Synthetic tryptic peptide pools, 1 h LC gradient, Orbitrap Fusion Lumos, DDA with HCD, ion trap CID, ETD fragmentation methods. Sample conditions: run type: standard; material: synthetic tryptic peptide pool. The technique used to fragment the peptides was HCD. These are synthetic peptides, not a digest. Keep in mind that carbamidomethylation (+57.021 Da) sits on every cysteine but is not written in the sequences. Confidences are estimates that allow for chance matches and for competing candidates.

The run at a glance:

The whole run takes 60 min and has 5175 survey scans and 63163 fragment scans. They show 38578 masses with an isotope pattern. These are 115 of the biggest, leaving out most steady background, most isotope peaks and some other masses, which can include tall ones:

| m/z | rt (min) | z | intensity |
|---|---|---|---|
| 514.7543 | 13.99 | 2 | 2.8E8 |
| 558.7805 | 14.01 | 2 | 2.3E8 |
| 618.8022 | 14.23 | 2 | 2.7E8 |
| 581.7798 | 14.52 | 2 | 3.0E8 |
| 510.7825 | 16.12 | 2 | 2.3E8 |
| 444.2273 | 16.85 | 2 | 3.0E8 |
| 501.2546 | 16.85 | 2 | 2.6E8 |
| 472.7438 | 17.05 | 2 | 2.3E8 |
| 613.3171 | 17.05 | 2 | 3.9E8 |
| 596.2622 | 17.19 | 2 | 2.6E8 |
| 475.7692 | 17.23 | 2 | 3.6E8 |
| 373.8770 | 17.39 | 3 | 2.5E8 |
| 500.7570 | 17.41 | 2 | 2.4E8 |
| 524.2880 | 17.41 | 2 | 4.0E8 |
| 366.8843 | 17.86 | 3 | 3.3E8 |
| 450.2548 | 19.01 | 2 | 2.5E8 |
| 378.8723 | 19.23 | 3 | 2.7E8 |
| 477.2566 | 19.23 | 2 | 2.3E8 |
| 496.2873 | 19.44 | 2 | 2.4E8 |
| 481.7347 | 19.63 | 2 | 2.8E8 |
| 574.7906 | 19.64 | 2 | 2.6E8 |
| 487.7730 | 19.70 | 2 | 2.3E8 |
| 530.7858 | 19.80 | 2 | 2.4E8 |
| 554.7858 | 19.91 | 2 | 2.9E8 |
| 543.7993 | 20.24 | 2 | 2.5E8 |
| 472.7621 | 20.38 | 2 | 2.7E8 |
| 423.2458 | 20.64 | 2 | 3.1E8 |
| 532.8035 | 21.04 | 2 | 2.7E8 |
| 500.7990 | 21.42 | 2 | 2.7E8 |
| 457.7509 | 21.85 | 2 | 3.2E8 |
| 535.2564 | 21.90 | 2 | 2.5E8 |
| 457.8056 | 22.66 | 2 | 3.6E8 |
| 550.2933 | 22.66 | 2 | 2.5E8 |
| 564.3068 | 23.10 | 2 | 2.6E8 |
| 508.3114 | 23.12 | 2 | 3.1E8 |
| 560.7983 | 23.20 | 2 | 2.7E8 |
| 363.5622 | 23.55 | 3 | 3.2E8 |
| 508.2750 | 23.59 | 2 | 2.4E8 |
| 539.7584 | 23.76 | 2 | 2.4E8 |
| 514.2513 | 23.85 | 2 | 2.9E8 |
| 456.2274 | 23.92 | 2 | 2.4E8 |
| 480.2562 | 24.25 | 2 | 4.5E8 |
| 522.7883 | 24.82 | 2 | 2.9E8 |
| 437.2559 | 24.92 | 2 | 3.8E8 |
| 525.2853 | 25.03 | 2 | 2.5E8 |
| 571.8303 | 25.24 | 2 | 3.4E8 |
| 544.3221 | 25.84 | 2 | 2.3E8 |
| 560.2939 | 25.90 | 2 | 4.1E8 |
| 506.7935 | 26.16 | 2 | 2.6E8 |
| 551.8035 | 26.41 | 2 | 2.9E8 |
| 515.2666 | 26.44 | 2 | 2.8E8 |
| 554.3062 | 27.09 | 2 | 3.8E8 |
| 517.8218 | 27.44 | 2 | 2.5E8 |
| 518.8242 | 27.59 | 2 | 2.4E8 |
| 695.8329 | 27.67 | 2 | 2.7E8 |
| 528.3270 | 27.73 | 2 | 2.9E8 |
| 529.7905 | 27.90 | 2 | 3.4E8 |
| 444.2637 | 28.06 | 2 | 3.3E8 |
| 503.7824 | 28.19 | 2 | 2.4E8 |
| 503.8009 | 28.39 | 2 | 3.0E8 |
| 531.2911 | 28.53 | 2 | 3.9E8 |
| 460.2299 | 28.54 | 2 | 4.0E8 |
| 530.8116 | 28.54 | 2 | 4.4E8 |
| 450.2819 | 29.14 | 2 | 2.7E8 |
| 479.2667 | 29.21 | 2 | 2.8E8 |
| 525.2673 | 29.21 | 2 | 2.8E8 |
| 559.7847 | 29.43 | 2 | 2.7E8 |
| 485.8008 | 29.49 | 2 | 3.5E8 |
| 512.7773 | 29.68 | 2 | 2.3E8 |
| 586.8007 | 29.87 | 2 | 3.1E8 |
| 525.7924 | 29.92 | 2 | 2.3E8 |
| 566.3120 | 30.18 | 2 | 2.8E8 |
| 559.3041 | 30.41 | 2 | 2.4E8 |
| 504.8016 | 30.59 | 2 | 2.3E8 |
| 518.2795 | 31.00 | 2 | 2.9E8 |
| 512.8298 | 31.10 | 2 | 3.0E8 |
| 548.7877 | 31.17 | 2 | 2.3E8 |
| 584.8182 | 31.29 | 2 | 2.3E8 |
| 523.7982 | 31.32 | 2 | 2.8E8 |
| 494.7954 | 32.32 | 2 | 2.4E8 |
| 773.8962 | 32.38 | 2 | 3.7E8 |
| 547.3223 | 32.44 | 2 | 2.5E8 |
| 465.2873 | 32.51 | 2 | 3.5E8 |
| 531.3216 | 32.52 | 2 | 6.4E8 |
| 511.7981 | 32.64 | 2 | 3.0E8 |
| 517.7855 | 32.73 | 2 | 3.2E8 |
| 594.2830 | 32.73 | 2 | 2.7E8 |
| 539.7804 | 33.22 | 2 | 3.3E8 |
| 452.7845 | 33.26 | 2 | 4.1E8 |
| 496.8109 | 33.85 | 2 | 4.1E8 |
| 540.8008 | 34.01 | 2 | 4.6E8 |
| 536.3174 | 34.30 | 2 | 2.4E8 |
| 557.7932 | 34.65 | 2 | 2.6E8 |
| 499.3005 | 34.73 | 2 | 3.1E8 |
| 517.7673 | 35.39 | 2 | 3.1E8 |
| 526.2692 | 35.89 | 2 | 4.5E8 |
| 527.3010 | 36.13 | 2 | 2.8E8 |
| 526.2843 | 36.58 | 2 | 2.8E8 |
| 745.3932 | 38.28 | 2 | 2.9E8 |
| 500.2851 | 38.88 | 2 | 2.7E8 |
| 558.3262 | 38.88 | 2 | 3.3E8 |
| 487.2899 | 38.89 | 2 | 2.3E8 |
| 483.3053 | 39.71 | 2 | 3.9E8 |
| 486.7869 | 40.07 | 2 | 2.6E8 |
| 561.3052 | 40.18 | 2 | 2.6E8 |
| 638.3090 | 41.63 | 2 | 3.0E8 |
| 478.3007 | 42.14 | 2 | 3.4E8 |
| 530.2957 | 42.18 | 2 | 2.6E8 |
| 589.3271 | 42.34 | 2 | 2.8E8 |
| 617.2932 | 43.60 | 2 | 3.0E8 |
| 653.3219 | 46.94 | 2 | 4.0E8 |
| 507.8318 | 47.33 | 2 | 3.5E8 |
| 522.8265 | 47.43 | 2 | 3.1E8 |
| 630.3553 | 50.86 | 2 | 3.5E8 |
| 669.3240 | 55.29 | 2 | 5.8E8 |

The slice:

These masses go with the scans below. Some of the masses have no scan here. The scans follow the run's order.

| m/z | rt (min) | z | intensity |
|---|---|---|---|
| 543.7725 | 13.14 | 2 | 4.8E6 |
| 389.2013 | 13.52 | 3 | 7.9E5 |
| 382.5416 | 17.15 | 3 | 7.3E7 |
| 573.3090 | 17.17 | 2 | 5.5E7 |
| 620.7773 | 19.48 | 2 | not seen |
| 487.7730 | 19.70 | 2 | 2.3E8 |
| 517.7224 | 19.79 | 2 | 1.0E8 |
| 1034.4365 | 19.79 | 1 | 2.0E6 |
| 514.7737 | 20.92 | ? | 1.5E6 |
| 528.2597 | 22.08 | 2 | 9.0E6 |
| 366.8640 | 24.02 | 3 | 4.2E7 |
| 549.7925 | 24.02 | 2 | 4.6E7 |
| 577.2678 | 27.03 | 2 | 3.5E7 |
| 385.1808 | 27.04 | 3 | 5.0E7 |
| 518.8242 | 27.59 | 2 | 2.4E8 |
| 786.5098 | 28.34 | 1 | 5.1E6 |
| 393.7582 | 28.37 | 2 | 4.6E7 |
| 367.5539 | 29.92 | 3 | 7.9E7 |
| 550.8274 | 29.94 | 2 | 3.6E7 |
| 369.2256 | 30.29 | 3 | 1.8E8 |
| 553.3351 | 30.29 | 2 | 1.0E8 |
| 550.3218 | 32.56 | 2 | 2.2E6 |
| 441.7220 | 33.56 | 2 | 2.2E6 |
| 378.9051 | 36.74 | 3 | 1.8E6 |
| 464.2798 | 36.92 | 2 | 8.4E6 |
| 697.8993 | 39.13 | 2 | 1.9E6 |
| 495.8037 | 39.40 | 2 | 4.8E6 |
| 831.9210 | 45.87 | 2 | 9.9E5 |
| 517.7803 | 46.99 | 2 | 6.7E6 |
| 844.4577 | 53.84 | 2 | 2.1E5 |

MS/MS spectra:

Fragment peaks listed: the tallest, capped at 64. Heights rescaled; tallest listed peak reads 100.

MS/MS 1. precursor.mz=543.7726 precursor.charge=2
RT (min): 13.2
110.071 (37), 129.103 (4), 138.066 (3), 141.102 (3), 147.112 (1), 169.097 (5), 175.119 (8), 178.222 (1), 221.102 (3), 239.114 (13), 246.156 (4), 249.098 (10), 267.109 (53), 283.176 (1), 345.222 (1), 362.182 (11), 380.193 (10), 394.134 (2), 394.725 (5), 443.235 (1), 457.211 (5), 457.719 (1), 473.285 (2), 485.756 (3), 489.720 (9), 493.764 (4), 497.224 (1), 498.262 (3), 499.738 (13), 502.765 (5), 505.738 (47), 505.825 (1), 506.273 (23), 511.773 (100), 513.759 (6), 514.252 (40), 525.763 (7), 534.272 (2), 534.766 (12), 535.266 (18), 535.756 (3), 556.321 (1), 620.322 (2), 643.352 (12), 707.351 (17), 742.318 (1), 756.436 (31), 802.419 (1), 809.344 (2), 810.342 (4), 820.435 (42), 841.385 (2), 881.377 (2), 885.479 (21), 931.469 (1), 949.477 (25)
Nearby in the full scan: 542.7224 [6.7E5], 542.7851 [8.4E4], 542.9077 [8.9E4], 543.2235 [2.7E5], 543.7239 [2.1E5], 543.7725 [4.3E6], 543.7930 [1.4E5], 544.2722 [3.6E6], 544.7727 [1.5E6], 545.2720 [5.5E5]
Fragment matches: 110.071 -> Imm-H, 175.119 -> y1+, 239.114 -> a2+, 246.156 -> y2+, 249.098 -> b2-H2O+, 267.109 -> b2+, 345.222 -> y3+, 362.182 -> b3-H2O+, 380.193 -> b3+, 473.285 -> y4+, 511.773 -> precursor-CH4SO++, 534.766 -> precursor-H2O++, 556.321 -> y5-CH4SO+, 620.322 -> y5+, 643.352 -> y6-CH4SO+, 707.351 -> y6+, 742.318 -> b6+, 756.436 -> y7-CH4SO+, 802.419 -> y7-H2O+, 820.435 -> y7+, 841.385 -> b7+, 885.479 -> y8-CH4SO+, 931.469 -> y8-H2O+, 949.477 -> y8+
What it could be:
1) HEISM[Oxidation]QVAR [99%]

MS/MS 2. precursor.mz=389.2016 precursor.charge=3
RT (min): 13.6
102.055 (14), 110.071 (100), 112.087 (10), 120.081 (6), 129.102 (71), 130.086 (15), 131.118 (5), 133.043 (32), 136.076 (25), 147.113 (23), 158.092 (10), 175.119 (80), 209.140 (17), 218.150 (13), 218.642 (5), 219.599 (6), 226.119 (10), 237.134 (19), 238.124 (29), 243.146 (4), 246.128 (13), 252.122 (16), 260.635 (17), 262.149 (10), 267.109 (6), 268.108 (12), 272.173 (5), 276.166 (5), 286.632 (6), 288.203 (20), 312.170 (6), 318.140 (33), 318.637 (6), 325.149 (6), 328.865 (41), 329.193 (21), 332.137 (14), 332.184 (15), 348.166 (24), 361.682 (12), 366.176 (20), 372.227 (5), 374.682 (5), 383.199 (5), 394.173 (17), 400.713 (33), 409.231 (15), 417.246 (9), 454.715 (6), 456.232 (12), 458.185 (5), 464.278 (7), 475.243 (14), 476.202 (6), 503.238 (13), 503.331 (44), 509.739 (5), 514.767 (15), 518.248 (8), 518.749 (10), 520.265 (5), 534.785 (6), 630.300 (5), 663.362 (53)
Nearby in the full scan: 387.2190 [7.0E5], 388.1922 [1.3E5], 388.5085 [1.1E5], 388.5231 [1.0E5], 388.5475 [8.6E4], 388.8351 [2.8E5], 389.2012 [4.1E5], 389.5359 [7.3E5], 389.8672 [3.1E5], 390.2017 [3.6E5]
Fragment matches: 102.055 -> Imm-E, 110.071 -> Imm-H, 112.087 -> Imm-R-NH3, 133.043 -> Imm-C(cam), 158.092 -> y1-NH3+, 175.119 -> y1+, 209.140 -> a2+, 237.134 -> b2+, 252.122 -> b4++, 267.109 -> int(EH), 332.137 -> b5++, 332.184 -> y5++, 348.166 -> b3-H2O+, 366.176 -> b3+, 383.199 -> precursor-H2O+++, 400.713 -> y6++, 456.232 -> y7-H2O++, 475.243 -> a4+, 503.238 -> b4+, 503.331 -> y4+, 514.767 -> y8++, 663.362 -> y5+
What it could be:
1) HVEHCLSKR [90%]

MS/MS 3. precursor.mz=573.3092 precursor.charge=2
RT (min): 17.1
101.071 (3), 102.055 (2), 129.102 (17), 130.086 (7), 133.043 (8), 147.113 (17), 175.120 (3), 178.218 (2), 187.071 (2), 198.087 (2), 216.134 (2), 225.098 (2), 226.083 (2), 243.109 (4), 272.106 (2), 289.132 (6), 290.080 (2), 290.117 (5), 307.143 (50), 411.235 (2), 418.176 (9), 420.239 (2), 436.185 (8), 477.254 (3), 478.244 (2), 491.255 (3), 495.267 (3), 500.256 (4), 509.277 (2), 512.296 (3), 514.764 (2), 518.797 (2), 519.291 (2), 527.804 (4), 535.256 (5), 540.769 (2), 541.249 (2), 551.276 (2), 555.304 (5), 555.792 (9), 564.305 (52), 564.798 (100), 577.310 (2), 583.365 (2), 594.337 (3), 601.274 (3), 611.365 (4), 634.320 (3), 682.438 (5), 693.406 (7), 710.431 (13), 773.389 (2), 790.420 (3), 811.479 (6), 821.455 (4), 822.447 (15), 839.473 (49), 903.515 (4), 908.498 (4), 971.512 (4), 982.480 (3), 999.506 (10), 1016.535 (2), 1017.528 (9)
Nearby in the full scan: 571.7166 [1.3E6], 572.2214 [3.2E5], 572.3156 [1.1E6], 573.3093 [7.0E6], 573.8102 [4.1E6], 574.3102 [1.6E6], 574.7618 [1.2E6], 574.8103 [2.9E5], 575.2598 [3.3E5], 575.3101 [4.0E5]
Fragment matches: 101.071 -> a1+, 102.055 -> Imm-E, 129.102 -> y1-H2O+, 130.086 -> y1-NH3+, 133.043 -> Imm-C(cam), 147.113 -> y1+, 225.098 -> b2-H2O+, 226.083 -> b2-NH3+, 243.109 -> b2+, 289.132 -> y2-H2O+, 290.080 -> int(EC), 290.117 -> y2-NH3+, 307.143 -> y2+, 411.235 -> b7-H2O++, 418.176 -> y3-H2O+, 420.239 -> b7++, 436.185 -> y3+, 491.255 -> b8-H2O++, 495.267 -> b4-NH3+, 500.256 -> b8++, 509.277 -> y8++, 512.296 -> b4+, 535.256 -> y4+, 564.305 -> precursor-H2O++, 564.798 -> precursor-NH3++, 583.365 -> a5+, 594.337 -> b5-NH3+, 611.365 -> b5+, 634.320 -> y5+, 682.438 -> a6+, 693.406 -> b6-NH3+, 710.431 -> b6+, 773.389 -> y6-NH3+, 790.420 -> y6+, 811.479 -> a7+, 821.455 -> b7-H2O+, 822.447 -> b7-NH3+, 839.473 -> b7+, 903.515 -> y7+, 971.512 -> a8+, 982.480 -> b8-NH3+, 999.506 -> b8+
What it could be:
1) QNLRVVECK [99%]

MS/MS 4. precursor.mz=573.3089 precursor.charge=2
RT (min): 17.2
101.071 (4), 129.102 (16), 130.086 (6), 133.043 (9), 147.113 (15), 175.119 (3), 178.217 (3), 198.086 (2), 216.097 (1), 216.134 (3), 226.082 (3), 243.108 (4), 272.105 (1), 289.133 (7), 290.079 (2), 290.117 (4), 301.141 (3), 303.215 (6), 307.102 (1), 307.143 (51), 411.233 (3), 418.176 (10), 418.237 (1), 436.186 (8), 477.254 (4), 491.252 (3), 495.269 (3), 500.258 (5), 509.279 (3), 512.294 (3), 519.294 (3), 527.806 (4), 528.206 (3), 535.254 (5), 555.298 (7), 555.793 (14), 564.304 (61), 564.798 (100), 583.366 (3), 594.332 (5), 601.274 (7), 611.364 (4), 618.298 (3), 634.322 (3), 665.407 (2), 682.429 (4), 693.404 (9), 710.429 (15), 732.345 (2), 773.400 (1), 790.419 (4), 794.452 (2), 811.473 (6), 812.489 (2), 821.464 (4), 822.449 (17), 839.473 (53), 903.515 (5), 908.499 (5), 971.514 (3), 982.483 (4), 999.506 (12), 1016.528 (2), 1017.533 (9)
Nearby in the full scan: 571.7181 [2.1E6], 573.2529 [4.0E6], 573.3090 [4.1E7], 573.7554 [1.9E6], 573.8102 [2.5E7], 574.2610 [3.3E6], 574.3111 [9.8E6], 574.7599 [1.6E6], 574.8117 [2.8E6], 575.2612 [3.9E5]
The same precursor as scan 3 and at about the same time. Recurring here: scan 3's y1+, y2+, y3+, y4+, y5+, y6+, y7+ and y8++.
Fragment matches: 101.071 -> a1+, 129.102 -> y1-H2O+, 130.086 -> y1-NH3+, 133.043 -> Imm-C(cam), 147.113 -> y1+, 226.082 -> b2-NH3+, 243.108 -> b2+, 289.133 -> y2-H2O+, 290.079 -> int(EC), 290.117 -> y2-NH3+, 307.143 -> y2+, 411.233 -> b7-H2O++, 418.176 -> y3-H2O+, 436.186 -> y3+, 491.252 -> b8-H2O++, 495.269 -> b4-NH3+, 500.258 -> b8++, 509.279 -> y8++, 512.294 -> b4+, 535.254 -> y4+, 564.304 -> precursor-H2O++, 564.798 -> precursor-NH3++, 583.366 -> a5+, 594.332 -> b5-NH3+, 611.364 -> b5+, 634.322 -> y5+, 682.429 -> a6+, 693.404 -> b6-NH3+, 710.429 -> b6+, 773.400 -> y6-NH3+, 790.419 -> y6+, 811.473 -> a7+, 812.489 -> a7+ 13C, 821.464 -> b7-H2O+, 822.449 -> b7-NH3+, 839.473 -> b7+, 903.515 -> y7+, 971.514 -> a8+, 982.483 -> b8-NH3+, 999.506 -> b8+
What it could be:
1) QNLRVVECK [99%]

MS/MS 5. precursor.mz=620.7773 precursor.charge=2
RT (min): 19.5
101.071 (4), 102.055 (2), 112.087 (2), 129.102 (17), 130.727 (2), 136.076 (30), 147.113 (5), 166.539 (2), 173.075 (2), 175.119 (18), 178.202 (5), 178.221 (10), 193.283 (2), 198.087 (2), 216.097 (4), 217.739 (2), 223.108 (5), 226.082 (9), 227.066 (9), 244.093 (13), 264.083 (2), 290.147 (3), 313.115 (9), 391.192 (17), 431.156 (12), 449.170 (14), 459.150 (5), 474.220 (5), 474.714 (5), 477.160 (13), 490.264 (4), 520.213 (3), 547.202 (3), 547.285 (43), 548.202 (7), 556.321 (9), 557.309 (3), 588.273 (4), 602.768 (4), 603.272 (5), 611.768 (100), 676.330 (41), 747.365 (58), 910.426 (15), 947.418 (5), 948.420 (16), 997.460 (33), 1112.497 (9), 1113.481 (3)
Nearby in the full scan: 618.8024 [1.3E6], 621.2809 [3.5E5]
Fragment matches: 101.071 -> a1+, 102.055 -> Imm-E, 112.087 -> Imm-R-NH3, 136.076 -> Imm-Y, 175.119 -> y1+, 216.097 -> a2+, 226.082 -> b2-H2O+, 227.066 -> b2-NH3+, 244.093 -> b2+, 290.147 -> y2+, 313.115 -> b3-H2O+, 391.192 -> y3+, 477.160 -> b4-NH3+, 490.264 -> y4+, 547.285 -> y5+, 548.202 -> b5-NH3+, 611.768 -> precursor-H2O++, 676.330 -> y6+, 747.365 -> y7+, 910.426 -> y8+, 997.460 -> y9+, 1112.497 -> y10+
What it could be:
1) QDSYAEGVTDR [99%]

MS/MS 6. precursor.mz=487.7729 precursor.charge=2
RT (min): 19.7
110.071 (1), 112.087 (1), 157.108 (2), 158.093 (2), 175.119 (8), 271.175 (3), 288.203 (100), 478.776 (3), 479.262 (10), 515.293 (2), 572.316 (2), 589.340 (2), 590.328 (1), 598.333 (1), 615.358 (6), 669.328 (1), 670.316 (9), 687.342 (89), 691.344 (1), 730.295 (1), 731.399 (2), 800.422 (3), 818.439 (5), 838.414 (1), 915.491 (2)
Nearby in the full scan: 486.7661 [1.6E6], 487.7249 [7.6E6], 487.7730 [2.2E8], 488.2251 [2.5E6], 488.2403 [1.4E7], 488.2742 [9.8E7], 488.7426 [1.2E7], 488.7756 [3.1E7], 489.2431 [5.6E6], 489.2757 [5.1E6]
Fragment matches: 112.087 -> Imm-R-NH3, 157.108 -> y1-H2O+, 158.093 -> y1-NH3+, 175.119 -> y1+, 271.175 -> y2-NH3+, 288.203 -> y2+, 479.262 -> precursor-NH3++, 515.293 -> b5+, 572.316 -> b6+, 669.328 -> b7-H2O+, 670.316 -> b7-NH3+, 687.342 -> b7+, 731.399 -> y7+, 800.422 -> b8+, 818.439 -> y8+
What it could be:
1) RSSALGDLR [99%]

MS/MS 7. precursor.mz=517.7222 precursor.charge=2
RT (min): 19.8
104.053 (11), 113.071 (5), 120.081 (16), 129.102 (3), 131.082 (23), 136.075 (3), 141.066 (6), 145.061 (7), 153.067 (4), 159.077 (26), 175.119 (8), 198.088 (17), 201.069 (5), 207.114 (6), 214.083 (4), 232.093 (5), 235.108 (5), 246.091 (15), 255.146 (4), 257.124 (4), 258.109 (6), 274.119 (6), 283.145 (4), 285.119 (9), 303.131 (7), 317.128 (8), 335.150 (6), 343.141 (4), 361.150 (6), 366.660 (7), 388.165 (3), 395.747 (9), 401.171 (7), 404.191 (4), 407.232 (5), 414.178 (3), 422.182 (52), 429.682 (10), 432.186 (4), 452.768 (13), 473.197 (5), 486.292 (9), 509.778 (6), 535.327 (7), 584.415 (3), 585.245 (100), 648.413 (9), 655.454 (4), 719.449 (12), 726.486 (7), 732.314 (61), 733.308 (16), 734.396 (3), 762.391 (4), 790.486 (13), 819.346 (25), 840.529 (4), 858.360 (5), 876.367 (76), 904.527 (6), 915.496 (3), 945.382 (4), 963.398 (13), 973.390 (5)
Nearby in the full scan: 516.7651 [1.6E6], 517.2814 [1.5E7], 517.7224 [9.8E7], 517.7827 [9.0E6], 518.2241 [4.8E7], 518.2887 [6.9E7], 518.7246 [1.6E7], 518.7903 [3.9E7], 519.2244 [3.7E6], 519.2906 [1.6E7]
Fragment matches: 120.081 -> Imm-F, 131.082 -> a2+, 136.075 -> Imm-Y, 141.066 -> b2-H2O+, 145.061 -> int(SG), 159.077 -> b2+, 175.119 -> y1+, 198.088 -> b3-H2O+, 207.114 -> int(SF-CO), 214.083 -> int(SGS-H2O), 232.093 -> int(SGS), 235.108 -> int(SF), 285.119 -> b4-H2O+, 303.131 -> b4+, 335.150 -> y2+, 366.660 -> y5++, 401.171 -> y6-H2O++, 422.182 -> y3+, 429.682 -> y7-H2O++, 432.186 -> b5-H2O+, 473.197 -> y8-H2O++, 585.245 -> y4+, 732.314 -> y5+, 733.308 -> y5+ 13C, 819.346 -> y6+, 858.360 -> y7-H2O+, 876.367 -> y7+, 945.382 -> y8-H2O+, 963.398 -> y8+
What it could be:
1) ASGSFYSCR [99%]
Probable second peptide in the scan: MNAAIKM[Oxidation]LK/2 at m/z 518.29, with 246.091 -> b2+, 317.128 -> b3+, 388.165 -> b4+, 407.232 -> y3+, 535.327 -> y4+, 648.413 -> y5+, 719.449 -> y6+, 790.486 -> y7+, 904.527 -> y8+

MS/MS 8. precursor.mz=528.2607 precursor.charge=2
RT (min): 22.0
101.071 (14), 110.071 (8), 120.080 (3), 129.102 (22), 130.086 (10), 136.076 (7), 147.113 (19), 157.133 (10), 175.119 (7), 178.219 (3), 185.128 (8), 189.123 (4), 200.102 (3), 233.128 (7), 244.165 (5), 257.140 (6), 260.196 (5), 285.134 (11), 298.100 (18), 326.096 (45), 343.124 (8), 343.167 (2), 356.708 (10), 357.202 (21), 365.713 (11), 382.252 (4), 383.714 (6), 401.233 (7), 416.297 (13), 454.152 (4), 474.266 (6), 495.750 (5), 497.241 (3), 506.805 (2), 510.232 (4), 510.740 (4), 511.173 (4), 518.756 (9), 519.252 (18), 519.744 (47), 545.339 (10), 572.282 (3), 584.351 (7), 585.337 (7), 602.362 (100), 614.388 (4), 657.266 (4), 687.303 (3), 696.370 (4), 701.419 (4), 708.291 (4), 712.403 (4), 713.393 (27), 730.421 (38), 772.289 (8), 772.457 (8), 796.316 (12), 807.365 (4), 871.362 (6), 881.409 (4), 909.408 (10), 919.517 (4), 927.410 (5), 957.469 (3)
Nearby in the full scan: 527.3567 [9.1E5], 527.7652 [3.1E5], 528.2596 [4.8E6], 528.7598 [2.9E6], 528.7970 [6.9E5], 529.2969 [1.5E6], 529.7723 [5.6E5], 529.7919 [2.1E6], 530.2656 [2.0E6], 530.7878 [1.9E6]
Fragment matches: no ion series assigned
What it could be: unknown

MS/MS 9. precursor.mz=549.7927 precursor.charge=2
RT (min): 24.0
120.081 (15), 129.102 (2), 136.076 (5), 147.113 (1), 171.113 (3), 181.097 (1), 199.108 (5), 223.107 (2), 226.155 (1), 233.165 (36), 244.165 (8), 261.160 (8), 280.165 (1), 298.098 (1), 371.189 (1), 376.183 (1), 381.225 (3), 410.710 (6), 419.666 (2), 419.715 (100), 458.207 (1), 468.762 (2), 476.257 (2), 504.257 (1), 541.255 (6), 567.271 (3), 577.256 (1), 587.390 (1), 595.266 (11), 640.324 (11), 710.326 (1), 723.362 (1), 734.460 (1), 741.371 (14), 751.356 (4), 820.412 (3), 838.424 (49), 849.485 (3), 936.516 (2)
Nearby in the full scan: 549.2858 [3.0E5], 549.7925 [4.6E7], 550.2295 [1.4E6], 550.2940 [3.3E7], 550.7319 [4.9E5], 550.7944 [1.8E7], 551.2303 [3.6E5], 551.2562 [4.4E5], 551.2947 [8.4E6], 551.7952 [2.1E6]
Fragment matches: 120.081 -> Imm-F, 129.102 -> y1-H2O+, 147.113 -> y1+, 171.113 -> int(PT-CO), 181.097 -> int(PT-H2O), 199.108 -> int(PT), 226.155 -> y2-H2O+, 233.165 -> a2+, 244.165 -> y2+, 261.160 -> b2+, 298.098 -> int(CH), 371.189 -> y6++, 381.225 -> y3+, 410.710 -> y7-H2O++, 419.715 -> y7++, 458.207 -> int(PTVC), 476.257 -> y8++, 541.255 -> y4+, 595.266 -> int(PTVCH), 640.324 -> y5+, 723.362 -> y6-H2O+, 741.371 -> y6+, 820.412 -> y7-H2O+, 838.424 -> y7+
What it could be:
1) FLPTVCHPK [99%]

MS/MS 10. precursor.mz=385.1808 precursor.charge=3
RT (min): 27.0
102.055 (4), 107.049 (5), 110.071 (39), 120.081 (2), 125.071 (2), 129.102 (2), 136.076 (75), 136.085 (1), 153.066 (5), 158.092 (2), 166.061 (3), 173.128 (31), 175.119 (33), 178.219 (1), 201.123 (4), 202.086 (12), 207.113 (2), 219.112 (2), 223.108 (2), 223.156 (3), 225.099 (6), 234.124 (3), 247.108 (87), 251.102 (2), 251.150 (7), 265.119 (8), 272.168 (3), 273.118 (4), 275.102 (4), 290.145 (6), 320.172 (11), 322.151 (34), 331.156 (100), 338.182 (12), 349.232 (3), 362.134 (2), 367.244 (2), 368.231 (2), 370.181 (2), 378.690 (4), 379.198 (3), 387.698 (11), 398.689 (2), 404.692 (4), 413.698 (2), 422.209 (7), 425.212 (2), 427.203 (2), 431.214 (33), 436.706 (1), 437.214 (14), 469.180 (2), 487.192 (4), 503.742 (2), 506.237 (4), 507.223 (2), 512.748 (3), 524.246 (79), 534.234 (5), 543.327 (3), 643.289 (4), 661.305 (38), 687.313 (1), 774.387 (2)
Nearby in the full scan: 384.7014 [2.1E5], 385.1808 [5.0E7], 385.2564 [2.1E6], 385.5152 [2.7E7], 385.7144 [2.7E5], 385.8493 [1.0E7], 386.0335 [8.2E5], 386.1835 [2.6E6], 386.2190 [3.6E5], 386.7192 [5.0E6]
Fragment matches: 102.055 -> a1+, 110.071 -> Imm-H, 120.081 -> Imm-F, 136.076 -> Imm-Y, 158.092 -> y1-NH3+, 173.128 -> int(SL-CO), 175.119 -> y1+, 201.123 -> int(SL), 219.112 -> y3++, 223.108 -> int(YS-CO), 223.156 -> int(LH-CO), 225.099 -> int(HS), 251.102 -> int(YS), 251.150 -> int(LH), 265.119 -> a2+, 273.118 -> y2-NH3+, 275.102 -> b2-H2O+, 290.145 -> y2+, 320.172 -> int(SLH-H2O), 322.151 -> y5-H2O++, 331.156 -> y5++, 338.182 -> int(SLH), 362.134 -> b3-H2O+, 378.690 -> y6-H2O++, 379.198 -> y6-H2O++ 13C, 387.698 -> y6++, 422.209 -> y7-H2O++, 425.212 -> int(SLHS), 431.214 -> y7++, 437.214 -> y3+, 487.192 -> int(HSFD), 503.742 -> y8-H2O++, 506.237 -> y4-H2O+, 507.223 -> y4-NH3+, 512.748 -> y8++, 524.246 -> y4+, 643.289 -> y5-H2O+, 661.305 -> y5+, 774.387 -> y6+
What it could be:
1) EYSLHSFDR [99%]

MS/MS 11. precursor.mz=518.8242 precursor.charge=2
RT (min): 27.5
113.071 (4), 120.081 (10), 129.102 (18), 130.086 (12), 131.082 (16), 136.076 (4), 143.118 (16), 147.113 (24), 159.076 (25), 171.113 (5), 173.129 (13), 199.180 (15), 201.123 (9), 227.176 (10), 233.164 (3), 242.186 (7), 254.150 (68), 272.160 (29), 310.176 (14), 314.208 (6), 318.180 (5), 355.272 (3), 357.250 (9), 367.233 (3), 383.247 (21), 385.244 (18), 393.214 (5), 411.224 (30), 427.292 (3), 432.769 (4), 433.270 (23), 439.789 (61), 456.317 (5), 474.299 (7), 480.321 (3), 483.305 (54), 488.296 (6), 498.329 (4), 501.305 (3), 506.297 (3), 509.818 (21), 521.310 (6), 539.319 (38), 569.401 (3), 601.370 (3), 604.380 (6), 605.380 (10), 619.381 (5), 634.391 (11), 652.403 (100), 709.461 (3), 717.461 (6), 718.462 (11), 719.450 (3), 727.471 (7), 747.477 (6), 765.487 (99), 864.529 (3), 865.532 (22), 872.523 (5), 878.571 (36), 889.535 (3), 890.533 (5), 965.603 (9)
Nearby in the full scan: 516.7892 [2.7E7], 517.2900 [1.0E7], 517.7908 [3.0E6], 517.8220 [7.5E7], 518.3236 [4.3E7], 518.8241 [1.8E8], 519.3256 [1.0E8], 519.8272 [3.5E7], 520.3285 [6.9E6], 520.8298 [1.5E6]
Fragment matches: 129.102 -> y1-H2O+, 130.086 -> y1-NH3+, 131.082 -> a2+, 136.076 -> Imm-Y, 147.113 -> y1+, 159.076 -> b2+, 173.129 -> int(SL-CO), 199.180 -> int(LL-CO), 201.123 -> int(SL), 227.176 -> int(LL), 242.186 -> int(LK), 254.150 -> b3-H2O+, 272.160 -> b3+, 310.176 -> y2+, 314.208 -> int(SLL), 355.272 -> int(LLK), 357.250 -> a4+, 367.233 -> b4-H2O+, 383.247 -> y6++, 385.244 -> b4+, 393.214 -> y3-H2O+, 411.224 -> y3+, 427.292 -> int(SLLL), 439.789 -> y7++, 456.317 -> int(LLKT), 474.299 -> y8-H2O++, 480.321 -> b5-H2O+, 483.305 -> y8++, 498.329 -> b5+, 506.297 -> int(LKTY), 509.818 -> precursor-H2O++, 521.310 -> y4-H2O+, 539.319 -> y4+, 634.391 -> y5-H2O+, 652.403 -> y5+, 709.461 -> b7-H2O+, 727.471 -> b7+, 747.477 -> y6-H2O+, 765.487 -> y6+, 872.523 -> b8-H2O+, 878.571 -> y7+, 890.533 -> b8+, 965.603 -> y8+
What it could be:
1) ASLLLKTYK [99%]
Probable second peptide in the scan: GIFITRTVK/2 at m/z 517.82, with 171.113 -> b2+, 318.180 -> b3+, 604.380 -> y5+, 717.461 -> y6+, 864.529 -> y7+

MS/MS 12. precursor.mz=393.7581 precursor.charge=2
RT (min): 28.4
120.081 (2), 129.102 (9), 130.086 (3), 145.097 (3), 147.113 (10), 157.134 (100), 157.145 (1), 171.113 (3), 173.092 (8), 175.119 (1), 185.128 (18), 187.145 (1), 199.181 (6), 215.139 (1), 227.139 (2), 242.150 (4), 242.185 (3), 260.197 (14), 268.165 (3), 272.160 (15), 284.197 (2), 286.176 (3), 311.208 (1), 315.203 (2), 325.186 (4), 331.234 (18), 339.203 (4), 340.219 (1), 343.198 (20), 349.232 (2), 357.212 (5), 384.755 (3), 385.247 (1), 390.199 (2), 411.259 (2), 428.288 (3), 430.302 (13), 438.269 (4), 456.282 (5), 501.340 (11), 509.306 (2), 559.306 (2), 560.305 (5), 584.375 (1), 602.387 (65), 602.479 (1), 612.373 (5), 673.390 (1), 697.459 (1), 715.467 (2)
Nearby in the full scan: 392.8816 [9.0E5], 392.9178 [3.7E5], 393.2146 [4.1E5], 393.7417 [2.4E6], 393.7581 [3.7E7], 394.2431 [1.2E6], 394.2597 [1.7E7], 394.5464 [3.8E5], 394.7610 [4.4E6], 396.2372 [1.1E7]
Fragment matches: 129.102 -> y1-H2O+, 130.086 -> y1-NH3+, 145.097 -> int(TA-CO), 147.113 -> y1+, 157.134 -> a2+, 171.113 -> int(AV), 173.092 -> int(TA), 185.128 -> b2+, 187.145 -> int(IT-CO), 215.139 -> int(IT), 242.150 -> int(AVA), 242.185 -> y2-H2O+, 260.197 -> y2+, 268.165 -> b3-H2O+, 272.160 -> int(TAV), 284.197 -> int(VAL), 286.176 -> b3+, 331.234 -> y3+, 339.203 -> b4-H2O+, 343.198 -> int(TAVA), 349.232 -> y7-H2O++, 357.212 -> b4+, 384.755 -> precursor-H2O++, 385.247 -> precursor-NH3++, 428.288 -> a5+, 430.302 -> y4+, 438.269 -> b5-H2O+, 456.282 -> b5+, 501.340 -> y5+, 509.306 -> b6-H2O+, 584.375 -> y6-H2O+, 602.387 -> y6+, 697.459 -> y7-H2O+, 715.467 -> y7+
What it could be:
1) AITAVALK [90%]
2) ALTAVALK [5%]
The sequence fits with Ile and with Leu.

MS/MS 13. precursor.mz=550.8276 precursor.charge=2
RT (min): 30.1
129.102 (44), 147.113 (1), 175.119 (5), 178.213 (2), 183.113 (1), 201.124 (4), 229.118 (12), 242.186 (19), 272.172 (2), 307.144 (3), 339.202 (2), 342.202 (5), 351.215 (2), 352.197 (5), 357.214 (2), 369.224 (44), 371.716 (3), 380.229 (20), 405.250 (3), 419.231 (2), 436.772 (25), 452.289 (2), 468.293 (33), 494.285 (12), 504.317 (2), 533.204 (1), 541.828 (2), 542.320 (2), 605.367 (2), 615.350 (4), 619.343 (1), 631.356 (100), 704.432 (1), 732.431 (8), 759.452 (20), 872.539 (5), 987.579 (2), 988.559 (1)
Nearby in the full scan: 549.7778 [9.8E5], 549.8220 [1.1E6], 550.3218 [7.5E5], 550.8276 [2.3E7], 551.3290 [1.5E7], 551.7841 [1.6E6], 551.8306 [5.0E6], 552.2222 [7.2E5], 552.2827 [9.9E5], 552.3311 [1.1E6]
Fragment matches: 175.119 -> y1+, 201.124 -> a2+, 229.118 -> b2+, 242.186 -> int(LK), 272.172 -> y2+, 342.202 -> b3+, 351.215 -> y3-H2O+, 352.197 -> y3-NH3+, 357.214 -> int(DLK), 369.224 -> y3+, 371.716 -> y6-NH3++, 380.229 -> y6++, 405.250 -> int(LKY), 436.772 -> y7++, 452.289 -> b4-H2O+, 468.293 -> y4+, 494.285 -> y8++, 504.317 -> int(LKYV), 541.828 -> precursor-H2O++, 542.320 -> precursor-H2O++ 13C, 615.350 -> b5-H2O+, 631.356 -> y5+, 704.432 -> a6+, 732.431 -> b6+, 759.452 -> y6+, 872.539 -> y7+
What it could be:
1) LDLKYVPPR [99%]

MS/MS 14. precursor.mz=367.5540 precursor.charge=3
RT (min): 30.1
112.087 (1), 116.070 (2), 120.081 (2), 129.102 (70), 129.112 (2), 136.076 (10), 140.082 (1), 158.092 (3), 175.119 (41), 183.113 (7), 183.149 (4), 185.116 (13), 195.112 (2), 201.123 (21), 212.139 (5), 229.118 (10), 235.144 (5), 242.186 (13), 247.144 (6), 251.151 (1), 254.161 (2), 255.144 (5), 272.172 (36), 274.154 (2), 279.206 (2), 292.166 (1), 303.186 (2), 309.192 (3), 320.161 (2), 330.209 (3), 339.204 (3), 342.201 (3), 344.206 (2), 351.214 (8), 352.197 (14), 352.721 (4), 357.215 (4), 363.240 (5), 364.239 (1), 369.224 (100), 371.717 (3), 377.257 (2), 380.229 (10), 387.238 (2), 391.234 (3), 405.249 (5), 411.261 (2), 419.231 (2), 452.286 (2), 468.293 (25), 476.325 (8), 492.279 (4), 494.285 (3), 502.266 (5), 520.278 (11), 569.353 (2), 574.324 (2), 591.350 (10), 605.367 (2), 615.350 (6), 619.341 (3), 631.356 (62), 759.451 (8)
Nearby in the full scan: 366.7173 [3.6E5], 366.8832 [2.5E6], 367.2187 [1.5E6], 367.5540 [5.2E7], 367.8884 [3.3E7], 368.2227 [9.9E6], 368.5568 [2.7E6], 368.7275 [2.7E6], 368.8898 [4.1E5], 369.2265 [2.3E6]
Same neutral mass as scan 13, in a different charge state and at about the same time. The peaks in common include that scan's y1+, y2+, y3+, y4+, y5+, y6+, y6++ and y8++.
Fragment matches: 112.087 -> Imm-R-NH3, 129.112 -> Imm-R, 136.076 -> Imm-Y, 158.092 -> y1-NH3+, 175.119 -> y1+, 185.116 -> y3++, 195.112 -> int(PP), 201.123 -> a2+, 229.118 -> b2+, 242.186 -> int(LK), 254.161 -> y2-H2O+, 255.144 -> y2-NH3+, 272.172 -> y2+, 292.166 -> int(KY), 342.201 -> b3+, 351.214 -> y3-H2O+, 352.197 -> y3-NH3+, 357.215 -> int(DLK), 369.224 -> y3+, 371.717 -> y6-NH3++, 380.229 -> y6++, 391.234 -> int(KYV), 405.249 -> int(LKY), 452.286 -> b4-H2O+, 468.293 -> y4+, 494.285 -> y8++, 520.278 -> int(DLKY), 615.350 -> b5-H2O+, 631.356 -> y5+, 759.451 -> y6+
What it could be:
1) LDLKYVPPR [99%]

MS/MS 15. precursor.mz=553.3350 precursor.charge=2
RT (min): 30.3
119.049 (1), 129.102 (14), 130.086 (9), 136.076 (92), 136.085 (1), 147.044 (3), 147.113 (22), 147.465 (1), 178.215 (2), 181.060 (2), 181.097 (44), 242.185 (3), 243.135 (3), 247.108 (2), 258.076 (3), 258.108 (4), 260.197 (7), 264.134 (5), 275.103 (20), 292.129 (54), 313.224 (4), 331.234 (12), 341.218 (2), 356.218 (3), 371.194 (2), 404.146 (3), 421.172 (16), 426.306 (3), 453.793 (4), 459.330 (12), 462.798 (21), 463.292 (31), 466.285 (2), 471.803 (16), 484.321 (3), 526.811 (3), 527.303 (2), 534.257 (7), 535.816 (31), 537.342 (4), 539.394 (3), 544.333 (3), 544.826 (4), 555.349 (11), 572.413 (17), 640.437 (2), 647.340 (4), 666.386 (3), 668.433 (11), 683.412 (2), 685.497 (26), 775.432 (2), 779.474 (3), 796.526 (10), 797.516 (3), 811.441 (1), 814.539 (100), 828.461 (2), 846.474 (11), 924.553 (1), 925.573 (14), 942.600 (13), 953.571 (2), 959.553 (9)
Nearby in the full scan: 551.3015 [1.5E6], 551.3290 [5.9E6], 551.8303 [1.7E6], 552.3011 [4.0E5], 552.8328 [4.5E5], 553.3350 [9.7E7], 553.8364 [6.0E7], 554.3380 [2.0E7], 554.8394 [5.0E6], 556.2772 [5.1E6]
Fragment matches: 129.102 -> y1-H2O+, 130.086 -> y1-NH3+, 136.076 -> Imm-Y, 147.113 -> y1+, 242.185 -> y2-H2O+, 243.135 -> int(EL), 258.108 -> int(QE), 260.197 -> y2+, 264.134 -> a2+, 275.103 -> b2-NH3+, 292.129 -> b2+, 313.224 -> y3-H2O+, 331.234 -> y3+, 356.218 -> int(ELL), 371.194 -> int(QEL), 404.146 -> b3-NH3+, 421.172 -> b3+, 426.306 -> int(LLKA), 459.330 -> y4+, 462.798 -> y8-H2O++, 463.292 -> y8-NH3++, 471.803 -> y8++, 484.321 -> int(ELLK), 534.257 -> b4+, 544.333 -> precursor-H2O++, 544.826 -> precursor-NH3++, 572.413 -> y5+, 647.340 -> b5+, 685.497 -> y6+, 775.432 -> b6+, 796.526 -> y7-H2O+, 797.516 -> y7-NH3+, 814.539 -> y7+, 828.461 -> b7-H2O+, 846.474 -> b7+, 925.573 -> y8-NH3+, 942.600 -> y8+, 959.553 -> b8+
What it could be:
1) YQELLKAIK [99%]

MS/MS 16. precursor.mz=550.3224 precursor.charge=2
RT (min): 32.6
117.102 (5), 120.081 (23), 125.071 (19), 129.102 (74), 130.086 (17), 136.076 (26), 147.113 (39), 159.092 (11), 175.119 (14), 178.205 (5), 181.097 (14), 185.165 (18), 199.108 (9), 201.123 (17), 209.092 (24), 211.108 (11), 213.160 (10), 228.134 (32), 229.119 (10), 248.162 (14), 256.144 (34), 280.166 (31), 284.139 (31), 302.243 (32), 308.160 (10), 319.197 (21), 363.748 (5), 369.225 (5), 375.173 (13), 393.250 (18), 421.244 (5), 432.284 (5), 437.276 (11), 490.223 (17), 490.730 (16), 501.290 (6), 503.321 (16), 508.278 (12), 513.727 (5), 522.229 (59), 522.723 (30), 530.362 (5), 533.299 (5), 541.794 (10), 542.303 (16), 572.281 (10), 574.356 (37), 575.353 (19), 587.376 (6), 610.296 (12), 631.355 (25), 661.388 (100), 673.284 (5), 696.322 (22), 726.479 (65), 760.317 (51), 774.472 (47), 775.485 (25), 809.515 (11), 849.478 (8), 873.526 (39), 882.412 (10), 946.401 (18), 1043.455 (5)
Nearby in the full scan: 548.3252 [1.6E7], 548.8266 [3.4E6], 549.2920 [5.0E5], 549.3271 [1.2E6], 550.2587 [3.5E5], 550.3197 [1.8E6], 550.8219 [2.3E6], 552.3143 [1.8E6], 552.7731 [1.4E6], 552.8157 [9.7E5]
Fragment matches: 129.102 -> y1-H2O+, 130.086 -> y1-NH3+, 147.113 -> y1+, 199.108 -> a2+, 209.092 -> b2-H2O+, 248.162 -> y2+, 308.160 -> b3-H2O+, 319.197 -> y3+, 421.244 -> b4-H2O+, 432.284 -> y4+, 437.276 -> y9++, 503.321 -> y5+, 508.278 -> b5-H2O+, 574.356 -> y6+, 575.353 -> y6+ 13C, 661.388 -> y7+, 774.472 -> y8+, 775.485 -> y8+ 13C, 873.526 -> y9+
What it could be:
1) EPVLSAAIATK [99%]

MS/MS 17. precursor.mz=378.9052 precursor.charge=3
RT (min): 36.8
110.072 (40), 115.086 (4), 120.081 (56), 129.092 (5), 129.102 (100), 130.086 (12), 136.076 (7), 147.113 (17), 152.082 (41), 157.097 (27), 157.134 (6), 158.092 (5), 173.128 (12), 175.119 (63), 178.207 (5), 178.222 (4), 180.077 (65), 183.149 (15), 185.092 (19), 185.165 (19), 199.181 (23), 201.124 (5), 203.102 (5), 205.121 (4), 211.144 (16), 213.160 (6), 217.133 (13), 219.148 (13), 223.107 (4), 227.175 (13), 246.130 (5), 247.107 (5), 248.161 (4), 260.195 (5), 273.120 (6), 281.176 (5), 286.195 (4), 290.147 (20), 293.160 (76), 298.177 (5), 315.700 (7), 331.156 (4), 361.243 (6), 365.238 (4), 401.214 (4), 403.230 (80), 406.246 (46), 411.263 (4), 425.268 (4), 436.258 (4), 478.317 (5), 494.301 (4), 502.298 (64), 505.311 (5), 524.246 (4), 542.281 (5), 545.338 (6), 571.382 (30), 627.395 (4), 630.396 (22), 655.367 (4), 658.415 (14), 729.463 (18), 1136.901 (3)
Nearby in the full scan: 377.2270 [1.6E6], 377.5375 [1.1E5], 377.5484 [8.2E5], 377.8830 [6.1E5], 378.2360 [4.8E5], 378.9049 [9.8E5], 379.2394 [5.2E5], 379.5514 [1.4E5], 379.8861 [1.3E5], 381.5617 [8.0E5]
Fragment matches: no ion series assigned
What it could be: not identified

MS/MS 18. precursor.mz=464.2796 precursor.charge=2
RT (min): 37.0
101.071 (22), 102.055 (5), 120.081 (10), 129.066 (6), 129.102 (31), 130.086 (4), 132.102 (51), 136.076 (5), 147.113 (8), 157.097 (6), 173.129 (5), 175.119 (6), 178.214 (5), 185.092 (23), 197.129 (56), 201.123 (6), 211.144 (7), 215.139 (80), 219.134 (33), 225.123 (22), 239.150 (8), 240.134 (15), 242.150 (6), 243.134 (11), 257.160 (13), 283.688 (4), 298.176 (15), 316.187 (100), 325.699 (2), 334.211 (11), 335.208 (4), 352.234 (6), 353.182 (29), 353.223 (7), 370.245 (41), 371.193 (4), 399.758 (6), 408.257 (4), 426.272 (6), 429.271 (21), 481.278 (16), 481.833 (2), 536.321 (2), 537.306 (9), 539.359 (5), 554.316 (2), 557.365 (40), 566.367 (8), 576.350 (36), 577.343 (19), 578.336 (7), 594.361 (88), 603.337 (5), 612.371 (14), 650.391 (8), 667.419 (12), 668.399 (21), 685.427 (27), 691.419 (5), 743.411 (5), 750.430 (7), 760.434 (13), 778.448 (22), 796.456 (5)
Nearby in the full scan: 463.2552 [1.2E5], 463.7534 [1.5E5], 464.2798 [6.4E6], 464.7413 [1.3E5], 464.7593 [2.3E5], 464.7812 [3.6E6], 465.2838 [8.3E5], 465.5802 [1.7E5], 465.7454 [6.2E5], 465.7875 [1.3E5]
Fragment matches: 101.071 -> Imm-Q, 102.055 -> a1+, 132.102 -> y1+, 157.097 -> int(PS-CO), 185.092 -> int(PS), 201.123 -> y2-H2O+, 211.144 -> int(LP), 215.139 -> a2+, 219.134 -> y2+, 225.123 -> b2-H2O+, 242.150 -> int(LQ), 243.134 -> b2+, 257.160 -> int(QK), 298.176 -> y3-H2O+, 316.187 -> y3+, 334.211 -> y6-H2O++, 353.182 -> b3-H2O+, 370.245 -> int(LQK), 371.193 -> b3+, 399.758 -> y7++, 426.272 -> int(KLPS), 429.271 -> y4+, 481.278 -> b4-H2O+, 539.359 -> y5-H2O+, 557.365 -> y5+, 594.361 -> b5-H2O+, 612.371 -> b5+, 667.419 -> y6-H2O+, 668.399 -> y6-NH3+, 685.427 -> y6+, 691.419 -> b6-H2O+, 778.448 -> b7-H2O+, 796.456 -> b7+
What it could be:
1) ELQKLPSL [99%]

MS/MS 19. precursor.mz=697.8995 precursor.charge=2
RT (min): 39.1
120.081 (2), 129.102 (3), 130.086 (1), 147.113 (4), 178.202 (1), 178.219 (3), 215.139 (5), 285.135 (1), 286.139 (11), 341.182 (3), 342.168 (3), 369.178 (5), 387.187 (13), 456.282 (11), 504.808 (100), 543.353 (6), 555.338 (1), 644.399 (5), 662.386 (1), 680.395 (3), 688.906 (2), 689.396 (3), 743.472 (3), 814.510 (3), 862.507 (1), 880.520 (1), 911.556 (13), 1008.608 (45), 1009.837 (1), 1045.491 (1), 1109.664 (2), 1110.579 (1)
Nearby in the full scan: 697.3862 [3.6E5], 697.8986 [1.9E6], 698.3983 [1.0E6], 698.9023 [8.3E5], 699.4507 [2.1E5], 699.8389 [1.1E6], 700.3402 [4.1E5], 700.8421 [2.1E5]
Fragment matches: 129.102 -> y1-H2O+, 130.086 -> y1-NH3+, 147.113 -> y1+, 215.139 -> int(LT), 286.139 -> b3+, 369.178 -> b4-H2O+, 387.187 -> b4+, 456.282 -> y9++, 504.808 -> y10++, 543.353 -> y5+, 555.338 -> y11++, 644.399 -> y6+, 743.472 -> y7+, 814.510 -> y8+, 911.556 -> y9+, 1008.608 -> y10+, 1109.664 -> y11+
What it could be:
1) GDLTPPAVTPVSLK [99%]

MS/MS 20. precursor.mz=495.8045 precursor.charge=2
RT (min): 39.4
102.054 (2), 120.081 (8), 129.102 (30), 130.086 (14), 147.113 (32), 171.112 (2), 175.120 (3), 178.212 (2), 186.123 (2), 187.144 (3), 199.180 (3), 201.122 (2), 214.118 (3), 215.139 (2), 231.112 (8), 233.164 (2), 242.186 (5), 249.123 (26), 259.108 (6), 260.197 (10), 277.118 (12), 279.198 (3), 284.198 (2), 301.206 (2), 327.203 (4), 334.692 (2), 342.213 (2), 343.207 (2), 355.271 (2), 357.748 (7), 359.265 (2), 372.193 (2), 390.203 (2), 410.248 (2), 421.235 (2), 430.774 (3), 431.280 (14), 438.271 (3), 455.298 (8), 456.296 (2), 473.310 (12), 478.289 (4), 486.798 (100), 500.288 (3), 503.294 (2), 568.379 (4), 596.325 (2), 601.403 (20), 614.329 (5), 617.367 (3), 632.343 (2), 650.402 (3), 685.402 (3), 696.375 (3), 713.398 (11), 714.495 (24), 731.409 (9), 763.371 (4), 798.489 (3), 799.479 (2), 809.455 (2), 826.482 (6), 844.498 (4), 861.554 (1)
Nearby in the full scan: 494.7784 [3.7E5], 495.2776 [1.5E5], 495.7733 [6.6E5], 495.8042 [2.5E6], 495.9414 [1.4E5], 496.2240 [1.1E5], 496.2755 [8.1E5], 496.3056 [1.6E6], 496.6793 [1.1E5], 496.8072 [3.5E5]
Fragment matches: 102.054 -> a1+, 120.081 -> Imm-F, 129.102 -> y1-H2O+, 130.086 -> y1-NH3+, 147.113 -> y1+, 186.123 -> int(NV-CO), 214.118 -> int(NV), 242.186 -> y2-H2O+, 249.123 -> a2+, 259.108 -> b2-H2O+, 260.197 -> y2+, 277.118 -> b2+, 301.206 -> y5++, 327.203 -> int(NVL), 342.213 -> int(KNV), 357.748 -> y6++, 359.265 -> y3+, 372.193 -> b3-H2O+, 390.203 -> b3+, 431.280 -> y7++, 455.298 -> y4-H2O+, 456.296 -> y4-H2O+ 13C, 473.310 -> y4+, 486.798 -> precursor-H2O++, 500.288 -> b4-H2O+, 503.294 -> int(FLKN), 601.403 -> y5+, 614.329 -> b5-H2O+, 632.343 -> b5+, 713.398 -> b6-H2O+, 714.495 -> y6+, 731.409 -> b6+, 826.482 -> b7-H2O+, 844.498 -> b7+, 861.554 -> y7+
What it could be:
1) EFLKNVLK [99%]

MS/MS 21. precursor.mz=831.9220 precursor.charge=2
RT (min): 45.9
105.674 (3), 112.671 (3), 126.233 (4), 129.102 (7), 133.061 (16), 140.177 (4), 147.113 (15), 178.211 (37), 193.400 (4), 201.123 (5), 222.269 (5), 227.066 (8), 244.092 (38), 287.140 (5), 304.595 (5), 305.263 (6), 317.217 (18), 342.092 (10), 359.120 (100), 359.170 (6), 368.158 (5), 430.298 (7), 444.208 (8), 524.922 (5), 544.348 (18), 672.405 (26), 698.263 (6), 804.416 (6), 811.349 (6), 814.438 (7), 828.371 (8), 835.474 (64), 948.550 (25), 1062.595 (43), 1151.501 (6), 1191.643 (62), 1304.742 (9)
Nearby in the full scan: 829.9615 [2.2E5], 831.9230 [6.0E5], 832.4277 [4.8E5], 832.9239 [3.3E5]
Fragment matches: 129.102 -> y1-H2O+, 147.113 -> y1+, 227.066 -> b2-NH3+, 244.092 -> b2+, 317.217 -> y3+, 342.092 -> b3-NH3+, 359.120 -> b3+, 430.298 -> y4+, 544.348 -> y5+, 672.405 -> y6+, 698.263 -> b6-NH3+, 811.349 -> b7-NH3+, 828.371 -> b7+, 835.474 -> y7+, 948.550 -> y8+, 1062.595 -> y9+, 1191.643 -> y10+, 1304.742 -> y11+
What it could be:
1) DQDIENLYQNLGIK [99%]

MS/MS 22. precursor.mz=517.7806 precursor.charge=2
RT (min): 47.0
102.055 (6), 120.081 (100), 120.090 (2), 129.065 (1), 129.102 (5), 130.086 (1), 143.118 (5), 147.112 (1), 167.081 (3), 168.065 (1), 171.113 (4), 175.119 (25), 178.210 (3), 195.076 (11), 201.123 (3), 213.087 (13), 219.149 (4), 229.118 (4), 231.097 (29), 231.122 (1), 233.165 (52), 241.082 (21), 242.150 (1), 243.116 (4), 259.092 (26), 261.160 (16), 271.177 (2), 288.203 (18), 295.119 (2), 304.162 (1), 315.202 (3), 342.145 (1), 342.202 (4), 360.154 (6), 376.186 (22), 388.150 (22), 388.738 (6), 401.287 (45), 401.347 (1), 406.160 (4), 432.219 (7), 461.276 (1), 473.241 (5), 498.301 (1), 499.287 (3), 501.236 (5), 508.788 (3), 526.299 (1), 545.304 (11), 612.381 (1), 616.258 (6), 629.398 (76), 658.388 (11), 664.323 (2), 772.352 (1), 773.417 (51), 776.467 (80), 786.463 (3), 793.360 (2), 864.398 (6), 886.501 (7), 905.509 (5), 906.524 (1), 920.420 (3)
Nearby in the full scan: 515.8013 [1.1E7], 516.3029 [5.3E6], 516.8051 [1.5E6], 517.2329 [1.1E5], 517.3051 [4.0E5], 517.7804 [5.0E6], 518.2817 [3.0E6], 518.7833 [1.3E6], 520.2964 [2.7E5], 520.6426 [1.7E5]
Fragment matches: no ion series assigned
What it could be: unknown

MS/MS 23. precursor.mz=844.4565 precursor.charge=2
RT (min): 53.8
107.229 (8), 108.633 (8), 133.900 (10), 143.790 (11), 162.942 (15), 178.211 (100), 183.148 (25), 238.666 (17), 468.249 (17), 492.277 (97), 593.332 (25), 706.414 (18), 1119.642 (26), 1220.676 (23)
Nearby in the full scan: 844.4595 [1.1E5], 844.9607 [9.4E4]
Fragment matches: 183.148 -> a2+, 468.249 -> b4+, 492.277 -> y4+, 593.332 -> y5+, 706.414 -> y6+, 1119.642 -> y9+, 1220.676 -> y10+
What it could be:
1) PLEQTWNILTPFTK [90%]

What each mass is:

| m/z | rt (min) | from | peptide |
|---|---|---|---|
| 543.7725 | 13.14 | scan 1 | HEISM[Oxidation]QVAR |
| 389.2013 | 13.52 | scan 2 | HVEHCLSKR |
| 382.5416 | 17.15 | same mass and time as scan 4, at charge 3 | QNLRVVECK |
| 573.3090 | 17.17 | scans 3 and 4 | QNLRVVECK |
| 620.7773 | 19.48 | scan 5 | QDSYAEGVTDR |
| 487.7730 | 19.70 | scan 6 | RSSALGDLR |
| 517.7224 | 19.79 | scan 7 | ASGSFYSCR |
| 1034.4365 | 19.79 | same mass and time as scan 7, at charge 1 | ASGSFYSCR |
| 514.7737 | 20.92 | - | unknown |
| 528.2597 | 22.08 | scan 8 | unknown |
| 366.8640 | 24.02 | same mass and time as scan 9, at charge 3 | FLPTVCHPK |
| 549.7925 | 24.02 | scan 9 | FLPTVCHPK |
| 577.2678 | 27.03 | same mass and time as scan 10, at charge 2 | EYSLHSFDR |
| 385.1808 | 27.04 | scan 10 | EYSLHSFDR |
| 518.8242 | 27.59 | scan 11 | ASLLLKTYK |
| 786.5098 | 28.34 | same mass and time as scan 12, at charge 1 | AITAVALK |
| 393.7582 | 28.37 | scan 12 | AITAVALK |
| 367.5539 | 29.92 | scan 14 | LDLKYVPPR |
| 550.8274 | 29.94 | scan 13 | LDLKYVPPR |
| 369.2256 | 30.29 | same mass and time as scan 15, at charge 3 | YQELLKAIK |
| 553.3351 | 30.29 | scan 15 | YQELLKAIK |
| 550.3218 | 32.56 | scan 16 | EPVLSAAIATK |
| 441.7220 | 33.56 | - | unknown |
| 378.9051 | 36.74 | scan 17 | unknown |
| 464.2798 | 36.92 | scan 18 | ELQKLPSL |
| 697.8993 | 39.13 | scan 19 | GDLTPPAVTPVSLK |
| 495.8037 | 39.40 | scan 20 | EFLKNVLK |
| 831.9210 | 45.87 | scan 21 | DQDIENLYQNLGIK |
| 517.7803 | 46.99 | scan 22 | unknown |
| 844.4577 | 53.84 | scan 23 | PLEQTWNILTPFTK |